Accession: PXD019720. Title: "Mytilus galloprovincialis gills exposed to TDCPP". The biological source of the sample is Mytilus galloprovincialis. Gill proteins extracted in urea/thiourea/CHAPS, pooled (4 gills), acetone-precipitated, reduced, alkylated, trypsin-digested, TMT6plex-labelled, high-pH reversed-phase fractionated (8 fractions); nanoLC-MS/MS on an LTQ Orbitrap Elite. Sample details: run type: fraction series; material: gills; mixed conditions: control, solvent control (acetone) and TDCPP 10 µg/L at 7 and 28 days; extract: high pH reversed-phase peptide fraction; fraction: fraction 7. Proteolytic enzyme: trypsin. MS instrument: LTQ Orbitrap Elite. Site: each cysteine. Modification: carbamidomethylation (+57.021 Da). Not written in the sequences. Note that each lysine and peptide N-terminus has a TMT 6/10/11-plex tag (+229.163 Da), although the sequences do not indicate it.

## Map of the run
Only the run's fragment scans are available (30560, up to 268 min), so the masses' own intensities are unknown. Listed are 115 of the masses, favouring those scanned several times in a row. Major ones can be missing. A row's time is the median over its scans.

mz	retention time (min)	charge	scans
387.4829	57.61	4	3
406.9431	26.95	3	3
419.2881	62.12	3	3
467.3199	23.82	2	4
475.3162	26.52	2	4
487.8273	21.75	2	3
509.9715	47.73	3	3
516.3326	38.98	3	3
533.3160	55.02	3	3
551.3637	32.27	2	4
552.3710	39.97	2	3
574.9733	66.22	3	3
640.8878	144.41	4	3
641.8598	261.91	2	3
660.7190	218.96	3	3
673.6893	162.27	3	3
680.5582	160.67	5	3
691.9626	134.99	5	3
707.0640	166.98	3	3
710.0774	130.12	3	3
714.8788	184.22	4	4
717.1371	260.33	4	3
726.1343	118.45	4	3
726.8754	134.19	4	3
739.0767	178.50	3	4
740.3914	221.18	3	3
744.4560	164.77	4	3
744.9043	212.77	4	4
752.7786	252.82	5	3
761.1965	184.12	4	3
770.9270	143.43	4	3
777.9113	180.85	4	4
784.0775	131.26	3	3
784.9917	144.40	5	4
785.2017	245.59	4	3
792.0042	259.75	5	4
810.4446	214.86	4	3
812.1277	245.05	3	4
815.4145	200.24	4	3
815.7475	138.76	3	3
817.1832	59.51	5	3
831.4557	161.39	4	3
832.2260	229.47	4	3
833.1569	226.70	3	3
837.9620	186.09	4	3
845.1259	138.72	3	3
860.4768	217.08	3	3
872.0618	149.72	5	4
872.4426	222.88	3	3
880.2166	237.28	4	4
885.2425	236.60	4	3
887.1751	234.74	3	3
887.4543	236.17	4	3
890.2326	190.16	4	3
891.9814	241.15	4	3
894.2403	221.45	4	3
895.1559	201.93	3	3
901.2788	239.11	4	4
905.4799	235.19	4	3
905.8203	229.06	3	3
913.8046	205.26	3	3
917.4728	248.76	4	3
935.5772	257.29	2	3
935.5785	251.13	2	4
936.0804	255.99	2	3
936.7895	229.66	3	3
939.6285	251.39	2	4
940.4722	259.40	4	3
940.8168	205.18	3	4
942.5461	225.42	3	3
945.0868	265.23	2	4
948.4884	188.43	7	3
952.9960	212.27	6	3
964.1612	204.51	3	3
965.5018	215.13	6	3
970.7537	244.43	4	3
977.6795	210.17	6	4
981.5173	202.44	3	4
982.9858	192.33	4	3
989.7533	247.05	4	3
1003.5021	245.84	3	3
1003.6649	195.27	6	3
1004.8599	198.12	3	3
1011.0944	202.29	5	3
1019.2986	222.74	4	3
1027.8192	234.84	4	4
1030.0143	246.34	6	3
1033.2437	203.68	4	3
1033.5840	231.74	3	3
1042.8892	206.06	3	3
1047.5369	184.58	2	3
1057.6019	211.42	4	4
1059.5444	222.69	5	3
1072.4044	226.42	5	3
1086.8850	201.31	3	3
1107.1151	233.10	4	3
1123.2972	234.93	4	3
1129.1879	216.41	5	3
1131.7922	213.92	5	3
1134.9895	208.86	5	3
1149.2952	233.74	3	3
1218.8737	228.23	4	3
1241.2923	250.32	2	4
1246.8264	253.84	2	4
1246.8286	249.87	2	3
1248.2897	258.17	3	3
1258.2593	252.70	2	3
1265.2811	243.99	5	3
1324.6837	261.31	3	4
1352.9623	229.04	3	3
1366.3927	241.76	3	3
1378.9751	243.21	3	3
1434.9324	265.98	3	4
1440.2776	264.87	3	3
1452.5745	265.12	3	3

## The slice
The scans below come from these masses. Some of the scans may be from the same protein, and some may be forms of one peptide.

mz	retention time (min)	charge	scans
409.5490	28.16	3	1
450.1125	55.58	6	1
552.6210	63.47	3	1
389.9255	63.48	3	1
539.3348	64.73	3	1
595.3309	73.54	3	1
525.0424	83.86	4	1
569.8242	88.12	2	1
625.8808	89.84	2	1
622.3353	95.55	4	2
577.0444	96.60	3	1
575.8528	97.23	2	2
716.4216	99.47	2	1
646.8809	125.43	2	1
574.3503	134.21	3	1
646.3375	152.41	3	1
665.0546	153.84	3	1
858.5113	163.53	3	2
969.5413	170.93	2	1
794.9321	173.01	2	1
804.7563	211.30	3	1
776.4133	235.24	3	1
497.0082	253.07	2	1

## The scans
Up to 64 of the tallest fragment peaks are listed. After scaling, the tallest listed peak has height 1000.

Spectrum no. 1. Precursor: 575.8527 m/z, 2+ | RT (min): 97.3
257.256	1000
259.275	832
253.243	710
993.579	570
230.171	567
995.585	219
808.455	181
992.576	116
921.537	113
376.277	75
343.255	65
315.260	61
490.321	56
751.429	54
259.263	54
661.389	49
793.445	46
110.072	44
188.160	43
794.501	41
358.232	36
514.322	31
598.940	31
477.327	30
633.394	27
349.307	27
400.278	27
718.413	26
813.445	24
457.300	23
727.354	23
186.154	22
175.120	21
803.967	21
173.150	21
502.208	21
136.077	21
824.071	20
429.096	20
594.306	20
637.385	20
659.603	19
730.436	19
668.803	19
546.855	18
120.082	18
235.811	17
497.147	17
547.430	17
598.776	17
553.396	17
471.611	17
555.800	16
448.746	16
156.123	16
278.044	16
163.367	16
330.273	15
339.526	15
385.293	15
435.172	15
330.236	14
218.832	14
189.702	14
Putative peptide: LGGGFGGK
Confidence: fairly high
Interpreted peaks: 376.277 -> y1, 490.321 -> y3, 637.385 -> y4, 751.429 -> y6, 808.455 -> y7, 343.255 -> b1, 400.278 -> b2, 457.300 -> b3, 514.322 -> b4, 661.389 -> b5, 718.413 -> b6, 315.260 -> a1, 633.394 -> a5, 120.082 -> F immonium, 230.171 -> intact tag

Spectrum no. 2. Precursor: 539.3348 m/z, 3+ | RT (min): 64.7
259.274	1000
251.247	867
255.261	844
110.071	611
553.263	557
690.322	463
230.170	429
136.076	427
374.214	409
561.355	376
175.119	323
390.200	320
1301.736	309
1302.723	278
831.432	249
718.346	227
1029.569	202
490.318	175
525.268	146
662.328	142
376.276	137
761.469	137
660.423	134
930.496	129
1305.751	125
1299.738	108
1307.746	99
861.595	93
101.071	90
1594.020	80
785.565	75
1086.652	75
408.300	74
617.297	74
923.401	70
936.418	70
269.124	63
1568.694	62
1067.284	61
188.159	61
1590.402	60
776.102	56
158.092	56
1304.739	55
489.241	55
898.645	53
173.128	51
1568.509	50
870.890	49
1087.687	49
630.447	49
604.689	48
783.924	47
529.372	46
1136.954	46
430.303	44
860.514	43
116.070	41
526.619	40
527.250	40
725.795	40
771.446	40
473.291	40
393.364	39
Putative peptide: KVVLTQDAQR
Confidence: high
Interpreted peaks: 175.119 -> y1, 374.214 -> y3, 489.241 -> y4, 617.297 -> y5, 718.346 -> y6, 831.432 -> y7, 930.496 -> y8, 1029.569 -> y9, 785.565 -> b3, 898.645 -> b4, 158.092 -> y1-NH3, 101.071 -> Q immonium, 230.170 -> intact tag

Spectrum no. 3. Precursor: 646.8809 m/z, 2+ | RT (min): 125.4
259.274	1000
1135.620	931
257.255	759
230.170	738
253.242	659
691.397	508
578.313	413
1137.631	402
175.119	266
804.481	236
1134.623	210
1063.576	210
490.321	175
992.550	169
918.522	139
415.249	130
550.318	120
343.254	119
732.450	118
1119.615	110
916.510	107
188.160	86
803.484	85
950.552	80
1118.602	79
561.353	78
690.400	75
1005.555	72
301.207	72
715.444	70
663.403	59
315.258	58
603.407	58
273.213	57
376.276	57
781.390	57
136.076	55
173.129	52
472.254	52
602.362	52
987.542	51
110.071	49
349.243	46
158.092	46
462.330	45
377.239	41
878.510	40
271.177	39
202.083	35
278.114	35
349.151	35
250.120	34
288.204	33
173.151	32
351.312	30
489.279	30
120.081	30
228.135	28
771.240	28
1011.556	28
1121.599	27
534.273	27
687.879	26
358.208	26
Putative peptide: ANYLINSLR
Confidence: high
Interpreted peaks: 175.119 -> y1, 288.204 -> y2, 489.279 -> y4, 602.362 -> y5, 715.444 -> y6, 878.510 -> y7, 992.550 -> y8, 301.207 -> b1, 415.249 -> b2, 578.313 -> b3, 691.397 -> b4, 804.481 -> b5, 918.522 -> b6, 1005.555 -> b7, 158.092 -> y1-NH3, 271.177 -> y2-NH3, 358.208 -> y3-NH3, 472.254 -> y4-NH3, 987.542 -> b7-H2O, 273.213 -> a1, 550.318 -> a3, 663.403 -> a4, 136.076 -> Y immonium, 230.170 -> intact tag
Probably mixed in: LFIEANK, charge 2, m/z 646.90; its peaks: 376.276 -> y1, 490.321 -> b2, 561.353 -> y3, 603.407 -> b3, 690.400 -> y4, 732.450 -> b4, 803.484 -> b5, 950.552 -> y6

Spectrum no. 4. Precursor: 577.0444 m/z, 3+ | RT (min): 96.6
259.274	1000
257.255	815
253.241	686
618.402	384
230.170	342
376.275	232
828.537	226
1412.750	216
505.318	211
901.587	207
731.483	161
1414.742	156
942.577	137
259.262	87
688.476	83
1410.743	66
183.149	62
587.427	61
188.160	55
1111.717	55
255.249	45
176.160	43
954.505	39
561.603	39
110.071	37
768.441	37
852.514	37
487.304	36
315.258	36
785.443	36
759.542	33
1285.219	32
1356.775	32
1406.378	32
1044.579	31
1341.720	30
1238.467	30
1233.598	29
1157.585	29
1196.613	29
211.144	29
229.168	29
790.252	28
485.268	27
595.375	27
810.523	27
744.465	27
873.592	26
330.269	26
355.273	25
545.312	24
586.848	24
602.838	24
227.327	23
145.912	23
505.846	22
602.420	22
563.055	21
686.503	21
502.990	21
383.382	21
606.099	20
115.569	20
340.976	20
Putative peptide: KTVNPLIEK
Confidence: high
Interpreted peaks: 376.275 -> y1, 505.318 -> y2, 618.402 -> y3, 731.483 -> y4, 828.537 -> y5, 942.577 -> y6, 587.427 -> b1, 688.476 -> b2, 901.587 -> b4, 1111.717 -> b6, 487.304 -> y2-H2O, 810.523 -> y5-H2O, 759.542 -> a3, 873.592 -> a4, 230.170 -> intact tag

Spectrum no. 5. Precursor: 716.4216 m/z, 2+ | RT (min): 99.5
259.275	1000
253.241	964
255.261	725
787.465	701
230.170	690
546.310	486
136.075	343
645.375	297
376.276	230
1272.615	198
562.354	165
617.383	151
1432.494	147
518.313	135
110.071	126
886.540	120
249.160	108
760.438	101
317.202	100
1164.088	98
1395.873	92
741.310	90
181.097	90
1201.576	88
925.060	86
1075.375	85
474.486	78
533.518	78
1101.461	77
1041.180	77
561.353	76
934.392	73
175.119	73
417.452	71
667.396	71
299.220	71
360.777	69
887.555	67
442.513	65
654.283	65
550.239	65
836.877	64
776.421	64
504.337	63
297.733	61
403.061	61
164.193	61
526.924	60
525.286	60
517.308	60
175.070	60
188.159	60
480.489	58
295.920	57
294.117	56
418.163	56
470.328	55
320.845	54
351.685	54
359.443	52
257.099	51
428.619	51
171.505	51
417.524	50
Putative peptide: STQVPQWK
Confidence: low
Interpreted peaks: 376.276 -> y1, 562.354 -> y2, 787.465 -> y4, 886.540 -> y5, 317.202 -> b1, 546.310 -> b3, 645.375 -> b4, 518.313 -> a3, 617.383 -> a4, 230.170 -> intact tag

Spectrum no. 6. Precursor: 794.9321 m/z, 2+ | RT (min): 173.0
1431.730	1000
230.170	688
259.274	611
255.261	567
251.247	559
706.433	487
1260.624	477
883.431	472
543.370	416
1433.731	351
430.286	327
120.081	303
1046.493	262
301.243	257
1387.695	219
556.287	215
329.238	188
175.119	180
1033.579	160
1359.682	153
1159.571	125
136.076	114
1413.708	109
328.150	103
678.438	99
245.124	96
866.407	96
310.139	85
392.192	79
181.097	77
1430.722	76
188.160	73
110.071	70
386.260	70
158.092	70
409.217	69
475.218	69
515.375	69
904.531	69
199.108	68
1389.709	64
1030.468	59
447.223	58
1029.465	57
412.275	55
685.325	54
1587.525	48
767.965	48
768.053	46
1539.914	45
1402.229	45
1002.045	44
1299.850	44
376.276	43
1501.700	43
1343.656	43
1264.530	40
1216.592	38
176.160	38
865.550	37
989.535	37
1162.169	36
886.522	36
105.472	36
Putative peptide: VTLYPTEFFSR
Confidence: high
Interpreted peaks: 175.119 -> y1, 409.217 -> y3, 556.287 -> y4, 685.325 -> y5, 883.431 -> y7, 1046.493 -> y8, 1159.571 -> y9, 1260.624 -> y10, 329.238 -> b1, 430.286 -> b2, 543.370 -> b3, 706.433 -> b4, 904.531 -> b6, 1033.579 -> b7, 158.092 -> y1-NH3, 245.124 -> y2-NH3, 392.192 -> y3-NH3, 866.407 -> y7-NH3, 1029.465 -> y8-NH3, 412.275 -> b2-H2O, 886.522 -> b6-H2O, 301.243 -> a1, 515.375 -> a3, 678.438 -> a4, 181.097 -> internal PT-H2O, 199.108 -> internal PT, 310.139 -> internal PTE-H2O, 328.150 -> internal PTE, 475.218 -> internal PTEF, 120.081 -> F immonium, 136.076 -> Y immonium, 230.170 -> intact tag, 1030.468 -> y8-NH3 iso1

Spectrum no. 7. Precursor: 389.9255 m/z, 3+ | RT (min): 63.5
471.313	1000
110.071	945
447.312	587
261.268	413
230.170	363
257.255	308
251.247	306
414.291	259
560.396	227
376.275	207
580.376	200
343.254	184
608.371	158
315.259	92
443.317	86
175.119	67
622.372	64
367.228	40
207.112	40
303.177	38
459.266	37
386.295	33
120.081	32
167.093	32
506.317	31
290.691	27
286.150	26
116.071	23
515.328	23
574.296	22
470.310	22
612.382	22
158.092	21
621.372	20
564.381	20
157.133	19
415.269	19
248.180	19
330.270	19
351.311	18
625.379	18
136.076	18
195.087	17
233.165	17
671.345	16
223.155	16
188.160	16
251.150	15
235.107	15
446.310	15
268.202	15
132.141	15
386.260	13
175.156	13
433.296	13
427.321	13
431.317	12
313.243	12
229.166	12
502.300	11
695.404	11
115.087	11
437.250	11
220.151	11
Putative peptide: LAGHLAK
Confidence: high
Interpreted peaks: 376.275 -> y1, 447.312 -> y2, 560.396 -> y3, 343.254 -> b1, 414.291 -> b2, 471.313 -> b3, 608.371 -> b4, 315.259 -> a1, 386.295 -> a2, 443.317 -> a3, 580.376 -> a4, 167.093 -> internal GH-CO, 195.087 -> internal GH, 223.155 -> internal HL-CO, 251.150 -> internal HL, 110.071 -> H immonium, 230.170 -> intact tag

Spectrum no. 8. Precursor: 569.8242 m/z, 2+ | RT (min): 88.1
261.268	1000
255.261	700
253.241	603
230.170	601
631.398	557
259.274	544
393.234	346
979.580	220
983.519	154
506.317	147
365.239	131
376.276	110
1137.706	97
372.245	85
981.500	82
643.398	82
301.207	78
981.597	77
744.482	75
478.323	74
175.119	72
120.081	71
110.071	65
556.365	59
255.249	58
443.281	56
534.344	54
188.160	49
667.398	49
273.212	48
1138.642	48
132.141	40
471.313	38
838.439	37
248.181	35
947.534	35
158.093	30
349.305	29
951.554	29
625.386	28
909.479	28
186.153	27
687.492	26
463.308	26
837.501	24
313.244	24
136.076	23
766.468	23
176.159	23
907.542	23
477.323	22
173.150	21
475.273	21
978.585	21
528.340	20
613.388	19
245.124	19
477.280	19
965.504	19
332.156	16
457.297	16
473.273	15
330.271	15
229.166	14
Putative peptide: AAALSFSSR
Confidence: fairly high
Interpreted peaks: 175.119 -> y1, 838.439 -> y8, 301.207 -> b1, 372.245 -> b2, 443.281 -> b3, 556.365 -> b4, 643.398 -> b5, 158.093 -> y1-NH3, 245.124 -> y2-NH3, 332.156 -> y3-NH3, 625.386 -> b5-H2O, 273.212 -> a1, 1138.642 -> p, 120.081 -> F immonium, 230.170 -> intact tag

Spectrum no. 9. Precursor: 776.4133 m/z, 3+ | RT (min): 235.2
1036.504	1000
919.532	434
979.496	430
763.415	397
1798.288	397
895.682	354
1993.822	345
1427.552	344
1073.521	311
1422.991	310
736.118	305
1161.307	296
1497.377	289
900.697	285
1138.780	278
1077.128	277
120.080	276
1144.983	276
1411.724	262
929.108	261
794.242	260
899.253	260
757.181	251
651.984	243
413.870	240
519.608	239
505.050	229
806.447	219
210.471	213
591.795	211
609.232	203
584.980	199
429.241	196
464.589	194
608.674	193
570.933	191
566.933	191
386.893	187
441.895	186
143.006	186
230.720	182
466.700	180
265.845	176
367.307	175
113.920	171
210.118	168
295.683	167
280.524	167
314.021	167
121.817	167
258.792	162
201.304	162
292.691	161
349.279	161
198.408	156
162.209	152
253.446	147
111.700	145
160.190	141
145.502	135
Putative peptide: TLDGFTDGLQMLQYINLR
Confidence: fairly high
Interpreted peaks: 806.447 -> y6, 919.532 -> y7, 763.415 -> b5, 979.496 -> b7, 1036.504 -> b8, 120.080 -> F immonium

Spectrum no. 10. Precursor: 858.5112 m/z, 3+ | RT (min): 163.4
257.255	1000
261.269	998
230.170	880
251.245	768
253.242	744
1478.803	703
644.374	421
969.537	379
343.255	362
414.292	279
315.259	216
Putative peptide: IAPVQKPQGLNPIDILNER
Confidence: fairly high
Interpreted peaks: 644.374 -> y5, 969.537 -> y8, 1478.803 -> y13, 343.255 -> b1, 414.292 -> b2, 315.259 -> a1, 230.170 -> intact tag

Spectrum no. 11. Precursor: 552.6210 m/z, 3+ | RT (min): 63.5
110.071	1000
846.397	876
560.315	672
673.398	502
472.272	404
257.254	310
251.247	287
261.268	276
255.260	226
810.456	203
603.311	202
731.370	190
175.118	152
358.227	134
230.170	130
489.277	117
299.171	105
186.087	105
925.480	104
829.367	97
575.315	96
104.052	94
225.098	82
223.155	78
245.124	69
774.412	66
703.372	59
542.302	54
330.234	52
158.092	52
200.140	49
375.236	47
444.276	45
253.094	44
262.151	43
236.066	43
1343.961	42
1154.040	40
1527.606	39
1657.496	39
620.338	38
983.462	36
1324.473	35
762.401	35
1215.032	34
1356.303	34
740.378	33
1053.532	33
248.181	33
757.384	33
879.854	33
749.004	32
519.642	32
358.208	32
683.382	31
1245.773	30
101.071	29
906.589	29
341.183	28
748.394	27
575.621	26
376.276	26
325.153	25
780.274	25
Putative peptide: QNMQDHIANISR
Confidence: high
Interpreted peaks: 175.118 -> y1, 262.151 -> y2, 375.236 -> y3, 489.277 -> y4, 560.315 -> y5, 673.398 -> y6, 810.456 -> y7, 925.480 -> y8, 1053.532 -> y9, 358.227 -> b1, 472.272 -> b2, 603.311 -> b3, 731.370 -> b4, 846.397 -> b5, 983.462 -> b6, 158.092 -> y1-NH3, 245.124 -> y2-NH3, 358.208 -> y3-NH3, 542.302 -> y5-H2O, 829.367 -> b5-NH3, 330.234 -> a1, 444.276 -> a2, 575.315 -> a3, 703.372 -> a4, 186.087 -> internal AN, 225.098 -> internal DH-CO, 253.094 -> internal DH, 299.171 -> internal IAN, 101.071 -> Q immonium, 104.052 -> M immonium, 110.071 -> H immonium, 230.170 -> intact tag

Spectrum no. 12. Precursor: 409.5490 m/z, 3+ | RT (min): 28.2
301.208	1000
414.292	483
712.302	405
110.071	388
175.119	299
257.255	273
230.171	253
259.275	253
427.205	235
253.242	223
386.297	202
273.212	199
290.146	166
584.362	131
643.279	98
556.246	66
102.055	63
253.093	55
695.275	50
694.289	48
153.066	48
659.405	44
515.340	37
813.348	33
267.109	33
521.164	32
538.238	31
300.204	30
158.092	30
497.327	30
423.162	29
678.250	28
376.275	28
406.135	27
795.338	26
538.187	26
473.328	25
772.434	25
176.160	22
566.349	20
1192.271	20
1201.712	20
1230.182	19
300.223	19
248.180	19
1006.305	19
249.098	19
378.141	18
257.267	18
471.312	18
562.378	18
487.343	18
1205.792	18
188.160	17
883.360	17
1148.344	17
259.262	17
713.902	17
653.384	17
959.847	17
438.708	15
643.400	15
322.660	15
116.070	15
Putative peptide: ALTS[-18.0106]SEHDR
Confidence: fairly high
Interpreted peaks: 175.119 -> y1, 290.146 -> y2, 427.205 -> y3, 556.246 -> y4, 643.279 -> y5, 712.302 -> y6, 813.348 -> y7, 301.208 -> b1, 414.292 -> b2, 515.340 -> b3, 584.362 -> b4, 158.092 -> y1-NH3, 538.238 -> y4-H2O, 694.289 -> y6-H2O, 695.275 -> y6-NH3, 795.338 -> y7-H2O, 497.327 -> b3-H2O, 566.349 -> b4-H2O, 653.384 -> b5-H2O, 273.212 -> a1, 386.297 -> a2, 487.343 -> a3, 249.098 -> internal EH-H2O, 253.093 -> internal HD, 267.109 -> internal EH, 423.162 -> internal S[-18.0106]SEH, 102.055 -> E immonium, 110.071 -> H immonium, 230.171 -> intact tag

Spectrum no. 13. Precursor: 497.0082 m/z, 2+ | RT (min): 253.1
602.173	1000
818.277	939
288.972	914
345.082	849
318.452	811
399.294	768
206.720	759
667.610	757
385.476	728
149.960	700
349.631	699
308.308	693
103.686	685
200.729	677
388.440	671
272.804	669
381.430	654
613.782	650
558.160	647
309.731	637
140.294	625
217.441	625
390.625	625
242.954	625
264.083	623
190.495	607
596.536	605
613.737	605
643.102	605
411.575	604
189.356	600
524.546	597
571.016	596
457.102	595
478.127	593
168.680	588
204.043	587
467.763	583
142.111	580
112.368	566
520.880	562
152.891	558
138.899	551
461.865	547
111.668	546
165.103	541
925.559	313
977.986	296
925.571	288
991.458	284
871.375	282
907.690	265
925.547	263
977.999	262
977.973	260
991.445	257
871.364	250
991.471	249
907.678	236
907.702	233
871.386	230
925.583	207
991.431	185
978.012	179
Putative peptide: no peptide assigned

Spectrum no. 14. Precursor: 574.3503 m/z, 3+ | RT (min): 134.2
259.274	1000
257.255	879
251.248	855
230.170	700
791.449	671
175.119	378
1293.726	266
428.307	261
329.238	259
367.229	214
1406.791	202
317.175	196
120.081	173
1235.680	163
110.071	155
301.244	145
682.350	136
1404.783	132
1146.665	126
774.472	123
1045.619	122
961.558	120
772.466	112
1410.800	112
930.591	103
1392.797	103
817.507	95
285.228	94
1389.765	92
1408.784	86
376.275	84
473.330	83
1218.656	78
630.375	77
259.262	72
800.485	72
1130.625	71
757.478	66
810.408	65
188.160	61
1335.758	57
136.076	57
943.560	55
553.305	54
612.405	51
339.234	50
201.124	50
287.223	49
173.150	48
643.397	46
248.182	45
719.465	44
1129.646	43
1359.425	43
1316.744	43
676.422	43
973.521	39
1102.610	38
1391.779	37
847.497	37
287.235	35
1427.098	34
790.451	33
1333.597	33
Putative peptide: VVFTDLGIKDR
Confidence: high
Interpreted peaks: 175.119 -> y1, 817.507 -> y5, 930.591 -> y6, 1045.619 -> y7, 1146.665 -> y8, 1293.726 -> y9, 1392.797 -> y10, 329.238 -> b1, 428.307 -> b2, 676.422 -> b4, 791.449 -> b5, 961.558 -> b7, 630.375 -> y3-NH3, 800.485 -> y5-NH3, 1129.646 -> y8-NH3, 301.244 -> a1, 643.397 -> internal GIKD, 120.081 -> F immonium, 230.170 -> intact tag

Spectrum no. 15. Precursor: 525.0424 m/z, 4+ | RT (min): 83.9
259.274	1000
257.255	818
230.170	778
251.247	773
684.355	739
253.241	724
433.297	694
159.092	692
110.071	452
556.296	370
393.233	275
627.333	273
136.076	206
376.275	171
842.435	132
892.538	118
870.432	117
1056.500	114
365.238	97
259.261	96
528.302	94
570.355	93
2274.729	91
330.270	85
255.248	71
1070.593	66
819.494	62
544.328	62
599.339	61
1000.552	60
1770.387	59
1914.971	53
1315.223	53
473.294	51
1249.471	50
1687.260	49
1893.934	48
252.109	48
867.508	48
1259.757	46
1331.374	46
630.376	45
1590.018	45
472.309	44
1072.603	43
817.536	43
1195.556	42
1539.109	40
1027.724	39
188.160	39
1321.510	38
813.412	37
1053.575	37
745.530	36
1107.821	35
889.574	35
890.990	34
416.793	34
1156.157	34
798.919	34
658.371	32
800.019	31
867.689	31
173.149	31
Putative peptide: YYAGWADKNHGK
Confidence: high
Interpreted peaks: 376.275 -> y1, 433.297 -> y2, 570.355 -> y3, 393.233 -> b1, 556.296 -> b2, 627.333 -> b3, 684.355 -> b4, 870.432 -> b5, 1056.500 -> b7, 365.238 -> a1, 528.302 -> a2, 599.339 -> a3, 842.435 -> a5, 252.109 -> internal NH, 472.309 -> internal KN, 473.294 -> internal DK, 544.328 -> internal ADK, 658.371 -> internal ADKN, 110.071 -> H immonium, 136.076 -> Y immonium, 159.092 -> W immonium, 230.170 -> intact tag

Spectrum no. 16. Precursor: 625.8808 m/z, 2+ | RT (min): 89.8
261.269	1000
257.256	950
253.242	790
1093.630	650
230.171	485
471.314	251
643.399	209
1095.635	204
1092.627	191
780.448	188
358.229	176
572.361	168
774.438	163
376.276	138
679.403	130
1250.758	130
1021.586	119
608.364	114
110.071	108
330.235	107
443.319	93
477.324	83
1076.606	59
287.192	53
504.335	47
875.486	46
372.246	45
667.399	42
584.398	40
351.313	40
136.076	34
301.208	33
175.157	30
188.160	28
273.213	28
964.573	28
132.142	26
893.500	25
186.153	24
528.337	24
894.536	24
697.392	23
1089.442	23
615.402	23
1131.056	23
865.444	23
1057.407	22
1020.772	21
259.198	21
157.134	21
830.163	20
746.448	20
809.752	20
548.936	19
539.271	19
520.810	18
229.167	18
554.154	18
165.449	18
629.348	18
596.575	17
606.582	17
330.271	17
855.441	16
Putative peptide: GAITAMTK
Confidence: high
Interpreted peaks: 376.276 -> y1, 477.324 -> y2, 608.364 -> y3, 679.403 -> y4, 780.448 -> y5, 964.573 -> y7, 287.192 -> b1, 358.229 -> b2, 471.314 -> b3, 572.361 -> b4, 643.399 -> b5, 774.438 -> b6, 875.486 -> b7, 259.198 -> a1, 330.235 -> a2, 443.319 -> a3, 615.402 -> a5, 746.448 -> a6, 1250.758 -> p, 230.171 -> intact tag

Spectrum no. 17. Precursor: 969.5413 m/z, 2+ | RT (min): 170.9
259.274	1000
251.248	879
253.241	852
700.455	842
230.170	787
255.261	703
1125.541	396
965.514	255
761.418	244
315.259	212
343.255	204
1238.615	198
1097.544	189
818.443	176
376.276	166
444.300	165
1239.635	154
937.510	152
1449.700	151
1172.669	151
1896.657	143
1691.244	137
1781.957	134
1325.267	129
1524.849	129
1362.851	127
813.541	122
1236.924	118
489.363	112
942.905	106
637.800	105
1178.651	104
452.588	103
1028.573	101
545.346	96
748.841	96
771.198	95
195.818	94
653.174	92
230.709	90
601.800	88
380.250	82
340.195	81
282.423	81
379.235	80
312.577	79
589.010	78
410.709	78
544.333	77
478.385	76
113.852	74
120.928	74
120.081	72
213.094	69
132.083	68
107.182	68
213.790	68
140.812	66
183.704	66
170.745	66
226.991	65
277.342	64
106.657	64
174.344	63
Putative peptide: LTTTDGFCLPNLK
Confidence: high
Interpreted peaks: 376.276 -> y1, 489.363 -> y2, 700.455 -> y4, 813.541 -> y5, 343.255 -> b1, 444.300 -> b2, 545.346 -> b3, 761.418 -> b5, 818.443 -> b6, 965.514 -> b7, 1125.541 -> b8, 1238.615 -> b9, 1449.700 -> b11, 315.259 -> a1, 937.510 -> a7, 1097.544 -> a8, 120.081 -> F immonium, 230.170 -> intact tag

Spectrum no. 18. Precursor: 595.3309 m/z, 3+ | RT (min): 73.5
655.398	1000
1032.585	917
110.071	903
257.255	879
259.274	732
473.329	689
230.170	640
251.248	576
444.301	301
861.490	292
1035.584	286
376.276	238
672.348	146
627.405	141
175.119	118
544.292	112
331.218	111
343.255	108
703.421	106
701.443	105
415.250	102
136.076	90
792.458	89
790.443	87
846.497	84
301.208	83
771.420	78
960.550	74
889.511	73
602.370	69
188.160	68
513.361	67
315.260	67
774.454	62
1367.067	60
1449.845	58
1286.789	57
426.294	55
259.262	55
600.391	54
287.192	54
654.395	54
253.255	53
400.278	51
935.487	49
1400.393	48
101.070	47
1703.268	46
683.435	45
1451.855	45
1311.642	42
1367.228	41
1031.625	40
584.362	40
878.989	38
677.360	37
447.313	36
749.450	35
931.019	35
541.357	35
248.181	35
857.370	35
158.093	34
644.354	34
Putative peptide: TLPNHMSATEPK
Confidence: high
Interpreted peaks: 376.276 -> y1, 473.329 -> y2, 602.370 -> y3, 703.421 -> y4, 774.454 -> y5, 861.490 -> y6, 331.218 -> b1, 444.301 -> b2, 541.357 -> b3, 655.398 -> b4, 792.458 -> b5, 1311.642 -> b10, 584.362 -> y3-H2O, 426.294 -> b2-H2O, 513.361 -> a3, 627.405 -> a4, 110.071 -> H immonium, 230.170 -> intact tag

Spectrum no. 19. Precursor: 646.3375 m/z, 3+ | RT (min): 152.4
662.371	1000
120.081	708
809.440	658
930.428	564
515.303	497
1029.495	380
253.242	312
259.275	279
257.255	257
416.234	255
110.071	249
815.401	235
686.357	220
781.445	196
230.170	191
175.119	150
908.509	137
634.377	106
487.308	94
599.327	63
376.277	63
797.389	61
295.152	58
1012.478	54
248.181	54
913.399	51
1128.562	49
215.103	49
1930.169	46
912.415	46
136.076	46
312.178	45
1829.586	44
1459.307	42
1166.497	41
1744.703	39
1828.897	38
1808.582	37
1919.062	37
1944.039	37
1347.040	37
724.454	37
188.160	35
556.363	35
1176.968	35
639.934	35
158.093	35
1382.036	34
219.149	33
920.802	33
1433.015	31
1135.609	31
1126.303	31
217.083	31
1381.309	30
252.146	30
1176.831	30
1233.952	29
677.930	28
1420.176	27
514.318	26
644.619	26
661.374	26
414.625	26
Putative peptide: ADVFFVVDESSSLHR
Confidence: high
Interpreted peaks: 175.119 -> y1, 312.178 -> y2, 599.327 -> y5, 686.357 -> y6, 815.401 -> y7, 930.428 -> y8, 1029.495 -> y9, 1128.562 -> y10, 416.234 -> b2, 515.303 -> b3, 662.371 -> b4, 809.440 -> b5, 908.509 -> b6, 158.093 -> y1-NH3, 295.152 -> y2-NH3, 797.389 -> y7-H2O, 912.415 -> y8-H2O, 913.399 -> y8-NH3, 1012.478 -> y9-NH3, 487.308 -> a3, 634.377 -> a4, 781.445 -> a5, 215.103 -> internal DV, 217.083 -> internal ES, 110.071 -> H immonium, 120.081 -> F immonium, 230.170 -> intact tag

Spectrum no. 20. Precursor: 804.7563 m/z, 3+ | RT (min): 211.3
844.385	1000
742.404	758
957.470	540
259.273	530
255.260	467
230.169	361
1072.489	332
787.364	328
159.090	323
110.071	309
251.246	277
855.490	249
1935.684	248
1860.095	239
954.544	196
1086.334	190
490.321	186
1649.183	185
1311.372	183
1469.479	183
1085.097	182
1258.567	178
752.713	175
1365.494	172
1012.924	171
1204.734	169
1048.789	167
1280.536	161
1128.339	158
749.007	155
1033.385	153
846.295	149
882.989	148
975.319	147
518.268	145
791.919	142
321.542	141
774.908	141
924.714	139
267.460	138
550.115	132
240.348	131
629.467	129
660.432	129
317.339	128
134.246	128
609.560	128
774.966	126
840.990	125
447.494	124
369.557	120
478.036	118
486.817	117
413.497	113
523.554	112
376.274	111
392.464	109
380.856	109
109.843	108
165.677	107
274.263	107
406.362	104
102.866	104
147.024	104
Putative peptide: FIHDIVSLWDIGPGDQQSR
Confidence: high
Interpreted peaks: 518.268 -> y4, 787.364 -> y7, 844.385 -> y8, 957.470 -> y9, 1072.489 -> y10, 1258.567 -> y11, 490.321 -> b2, 742.404 -> b4, 855.490 -> b5, 954.544 -> b6, 110.071 -> H immonium, 159.090 -> W immonium, 230.169 -> intact tag

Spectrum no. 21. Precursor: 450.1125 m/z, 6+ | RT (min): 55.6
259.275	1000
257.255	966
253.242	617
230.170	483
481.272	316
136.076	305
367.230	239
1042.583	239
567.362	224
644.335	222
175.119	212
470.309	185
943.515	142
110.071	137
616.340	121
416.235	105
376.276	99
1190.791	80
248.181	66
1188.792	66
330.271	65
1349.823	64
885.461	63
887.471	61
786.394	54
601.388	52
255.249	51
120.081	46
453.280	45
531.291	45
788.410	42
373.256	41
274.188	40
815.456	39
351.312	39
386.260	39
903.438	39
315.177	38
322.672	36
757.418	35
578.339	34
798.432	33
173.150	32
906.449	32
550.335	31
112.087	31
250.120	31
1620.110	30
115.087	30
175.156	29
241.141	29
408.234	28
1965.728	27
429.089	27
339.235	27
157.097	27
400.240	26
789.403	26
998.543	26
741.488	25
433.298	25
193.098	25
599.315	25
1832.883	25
Putative peptide: ADGKDDKPTKRPPVVR
Confidence: fairly high
Interpreted peaks: 175.119 -> y1, 274.188 -> y2, 373.256 -> y3, 470.309 -> y4, 567.362 -> y5, 416.235 -> b2, 453.280 -> y4-NH3, 550.335 -> y5-NH3, 112.087 -> R-NH3 immonium, 230.170 -> intact tag

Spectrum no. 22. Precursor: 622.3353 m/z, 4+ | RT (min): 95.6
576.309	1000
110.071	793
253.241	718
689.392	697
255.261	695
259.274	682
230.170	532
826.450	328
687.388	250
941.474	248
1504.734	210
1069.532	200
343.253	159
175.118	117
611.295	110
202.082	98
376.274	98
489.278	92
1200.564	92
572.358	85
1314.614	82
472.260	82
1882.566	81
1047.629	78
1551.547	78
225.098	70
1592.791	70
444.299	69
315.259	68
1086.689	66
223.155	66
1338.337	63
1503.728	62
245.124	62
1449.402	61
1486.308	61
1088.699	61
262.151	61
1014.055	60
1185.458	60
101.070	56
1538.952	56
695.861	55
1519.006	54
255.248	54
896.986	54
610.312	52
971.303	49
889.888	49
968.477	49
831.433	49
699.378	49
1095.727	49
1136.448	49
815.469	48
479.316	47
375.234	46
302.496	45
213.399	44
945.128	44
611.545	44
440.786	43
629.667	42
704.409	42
Compared with scan 11, this peptide measures about 830.47 Da heavier. The peaks in common include that scan's y1, y2, y3 and y4.
Putative peptide: LTQDKQNMQDH[+15.9949]IANISR
Confidence: high
Interpreted peaks: 175.118 -> y1, 262.151 -> y2, 375.234 -> y3, 489.278 -> y4, 826.450 -> y7, 941.474 -> y8, 1069.532 -> y9, 1200.564 -> y10, 1314.614 -> y11, 343.253 -> b1, 444.299 -> b2, 572.358 -> b3, 687.388 -> b4, 245.124 -> y2-NH3, 315.259 -> a1, 101.070 -> Q immonium, 110.071 -> H immonium, 230.170 -> intact tag

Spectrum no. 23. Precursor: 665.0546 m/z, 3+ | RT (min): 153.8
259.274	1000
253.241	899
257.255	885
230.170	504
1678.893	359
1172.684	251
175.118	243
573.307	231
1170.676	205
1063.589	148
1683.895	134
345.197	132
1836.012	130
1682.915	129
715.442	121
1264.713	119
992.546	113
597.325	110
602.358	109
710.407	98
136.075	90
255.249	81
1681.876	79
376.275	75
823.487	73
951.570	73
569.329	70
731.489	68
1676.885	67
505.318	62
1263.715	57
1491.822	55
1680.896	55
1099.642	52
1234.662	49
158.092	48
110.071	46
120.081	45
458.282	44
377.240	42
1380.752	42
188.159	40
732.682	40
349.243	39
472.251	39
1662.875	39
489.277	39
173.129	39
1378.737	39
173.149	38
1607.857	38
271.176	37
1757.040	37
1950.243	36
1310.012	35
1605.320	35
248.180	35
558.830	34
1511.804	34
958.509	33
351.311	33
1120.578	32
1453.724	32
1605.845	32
Against scan 3, the neutral mass is about 700.39 Da heavier. Recurring here: scan 3's y1, y4, y5, y6 and y8.
Putative peptide: DLDKANYLINSLR
Confidence: high
Interpreted peaks: 175.118 -> y1, 489.277 -> y4, 602.358 -> y5, 715.442 -> y6, 992.546 -> y8, 1063.589 -> y9, 345.197 -> b1, 458.282 -> b2, 573.307 -> b3, 158.092 -> y1-NH3, 271.176 -> y2-NH3, 472.251 -> y4-NH3, 136.075 -> Y immonium, 230.170 -> intact tag

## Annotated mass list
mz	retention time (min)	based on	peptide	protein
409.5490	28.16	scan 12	ALTS[-18.0106]SEHDR	Rootletin (A0A8B6DRF6)
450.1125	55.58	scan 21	ADGKDDKPTKRPPVVR	60S ribosomal protein L7a (A0A8B6FKT0)
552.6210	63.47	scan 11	QNMQDHIANISR	Rootletin (A0A8B6DRF6)
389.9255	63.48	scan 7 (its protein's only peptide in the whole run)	LAGHLAK	Annexin (A0A8B6CIM9) (rests on one peptide)
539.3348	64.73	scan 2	KVVLTQDAQR	Ras-related protein Rab-35 (A0A8B6G941)
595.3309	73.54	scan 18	TLPNHMSATEPK	VWFA domain-containing protein (A0A8B6E074)
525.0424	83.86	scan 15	YYAGWADKNHGK	aldehyde dehydrogenase (NAD(+)) (A0A8B6CHV9)
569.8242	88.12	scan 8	AAALSFSSR	VWFA domain-containing protein (A0A8B6EJR9)
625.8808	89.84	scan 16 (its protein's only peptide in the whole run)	GAITAMTK	17-beta-hydroxysteroid dehydrogenase 14 (A0A8B6G2R8) (rests on one peptide)
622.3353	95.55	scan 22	LTQDKQNMQDH[+15.9949]IANISR	Rootletin (A0A8B6DRF6)
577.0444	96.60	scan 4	KTVNPLIEK	60S ribosomal protein L7a (A0A8B6FKT0)
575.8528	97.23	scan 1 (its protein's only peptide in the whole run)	LGGGFGGK	peptidylprolyl isomerase (A0A8B6D5D3) (rests on one peptide)
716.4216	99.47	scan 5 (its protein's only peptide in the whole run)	STQVPQWK (uncertain)	Uncharacterized protein (A0A8B6E2J8), if the peptide is right (rests on one peptide)
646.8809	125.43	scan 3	ANYLINSLR	aldehyde dehydrogenase (NAD(+)) (A0A8B6CHV9)
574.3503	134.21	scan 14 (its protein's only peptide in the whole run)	VVFTDLGIKDR	Dedicator of cytokinesis protein 1 (A0A8B6GAC5) (rests on one peptide)
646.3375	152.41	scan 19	ADVFFVVDESSSLHR	VWFA domain-containing protein (A0A8B6EJR9)
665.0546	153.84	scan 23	DLDKANYLINSLR	aldehyde dehydrogenase (NAD(+)) (A0A8B6CHV9)
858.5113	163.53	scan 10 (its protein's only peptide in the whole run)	IAPVQKPQGLNPIDILNER	SWI/SNF-related matrix-associated actin-dependent regulator of chromatin subfamily A member 2/4 (A0A8B6FYX5) (rests on one peptide)
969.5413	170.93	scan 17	LTTTDGFCLPNLK	Leucine-rich repeat-containing protein 23 (A0A8B6G4D5)
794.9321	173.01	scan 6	VTLYPTEFFSR	VWFA domain-containing protein (A0A8B6E074)
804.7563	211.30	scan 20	FIHDIVSLWDIGPGDQQSR	VWFA domain-containing protein (A0A8B6EJR9)
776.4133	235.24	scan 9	TLDGFTDGLQMLQYINLR	Leucine-rich repeat-containing protein 23 (A0A8B6G4D5)
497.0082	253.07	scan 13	unassigned	-

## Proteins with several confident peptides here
- Scans 3, 15 and 23: 3 peptides of aldehyde dehydrogenase (NAD(+)) (MGAL_10B044664, A0A8B6CHV9). These scans cover residues 1-12 and 293-305 of its 358 residues.
- Scans 4 and 21: 2 peptides of 60S ribosomal protein L7a (MGAL_10B087486, A0A8B6FKT0). These scans cover residues 26-34 and 122-137 of its 250 residues.
- Scans 6 and 18: 2 peptides of VWFA domain-containing protein (MGAL_10B020581, A0A8B6E074). These scans cover residues 180-191 and 616-626 of its 1053 residues.
- Scans 8, 19 and 20: 3 peptides of VWFA domain-containing protein (MGAL_10B019110, A0A8B6EJR9). These scans cover residues 54-81 and 243-257 of its 631 residues.
- Scans 9 and 17: 2 peptides of Leucine-rich repeat-containing protein 23 (MGAL_10B078469, A0A8B6G4D5). These scans cover residues 197-209 and 242-259 of its 354 residues.
- Scans 11, 12 and 22: 3 peptides of Rootletin (MGAL_10B000947, A0A8B6DRF6). These scans cover residues 84-92 and 165-181 of its 210 residues.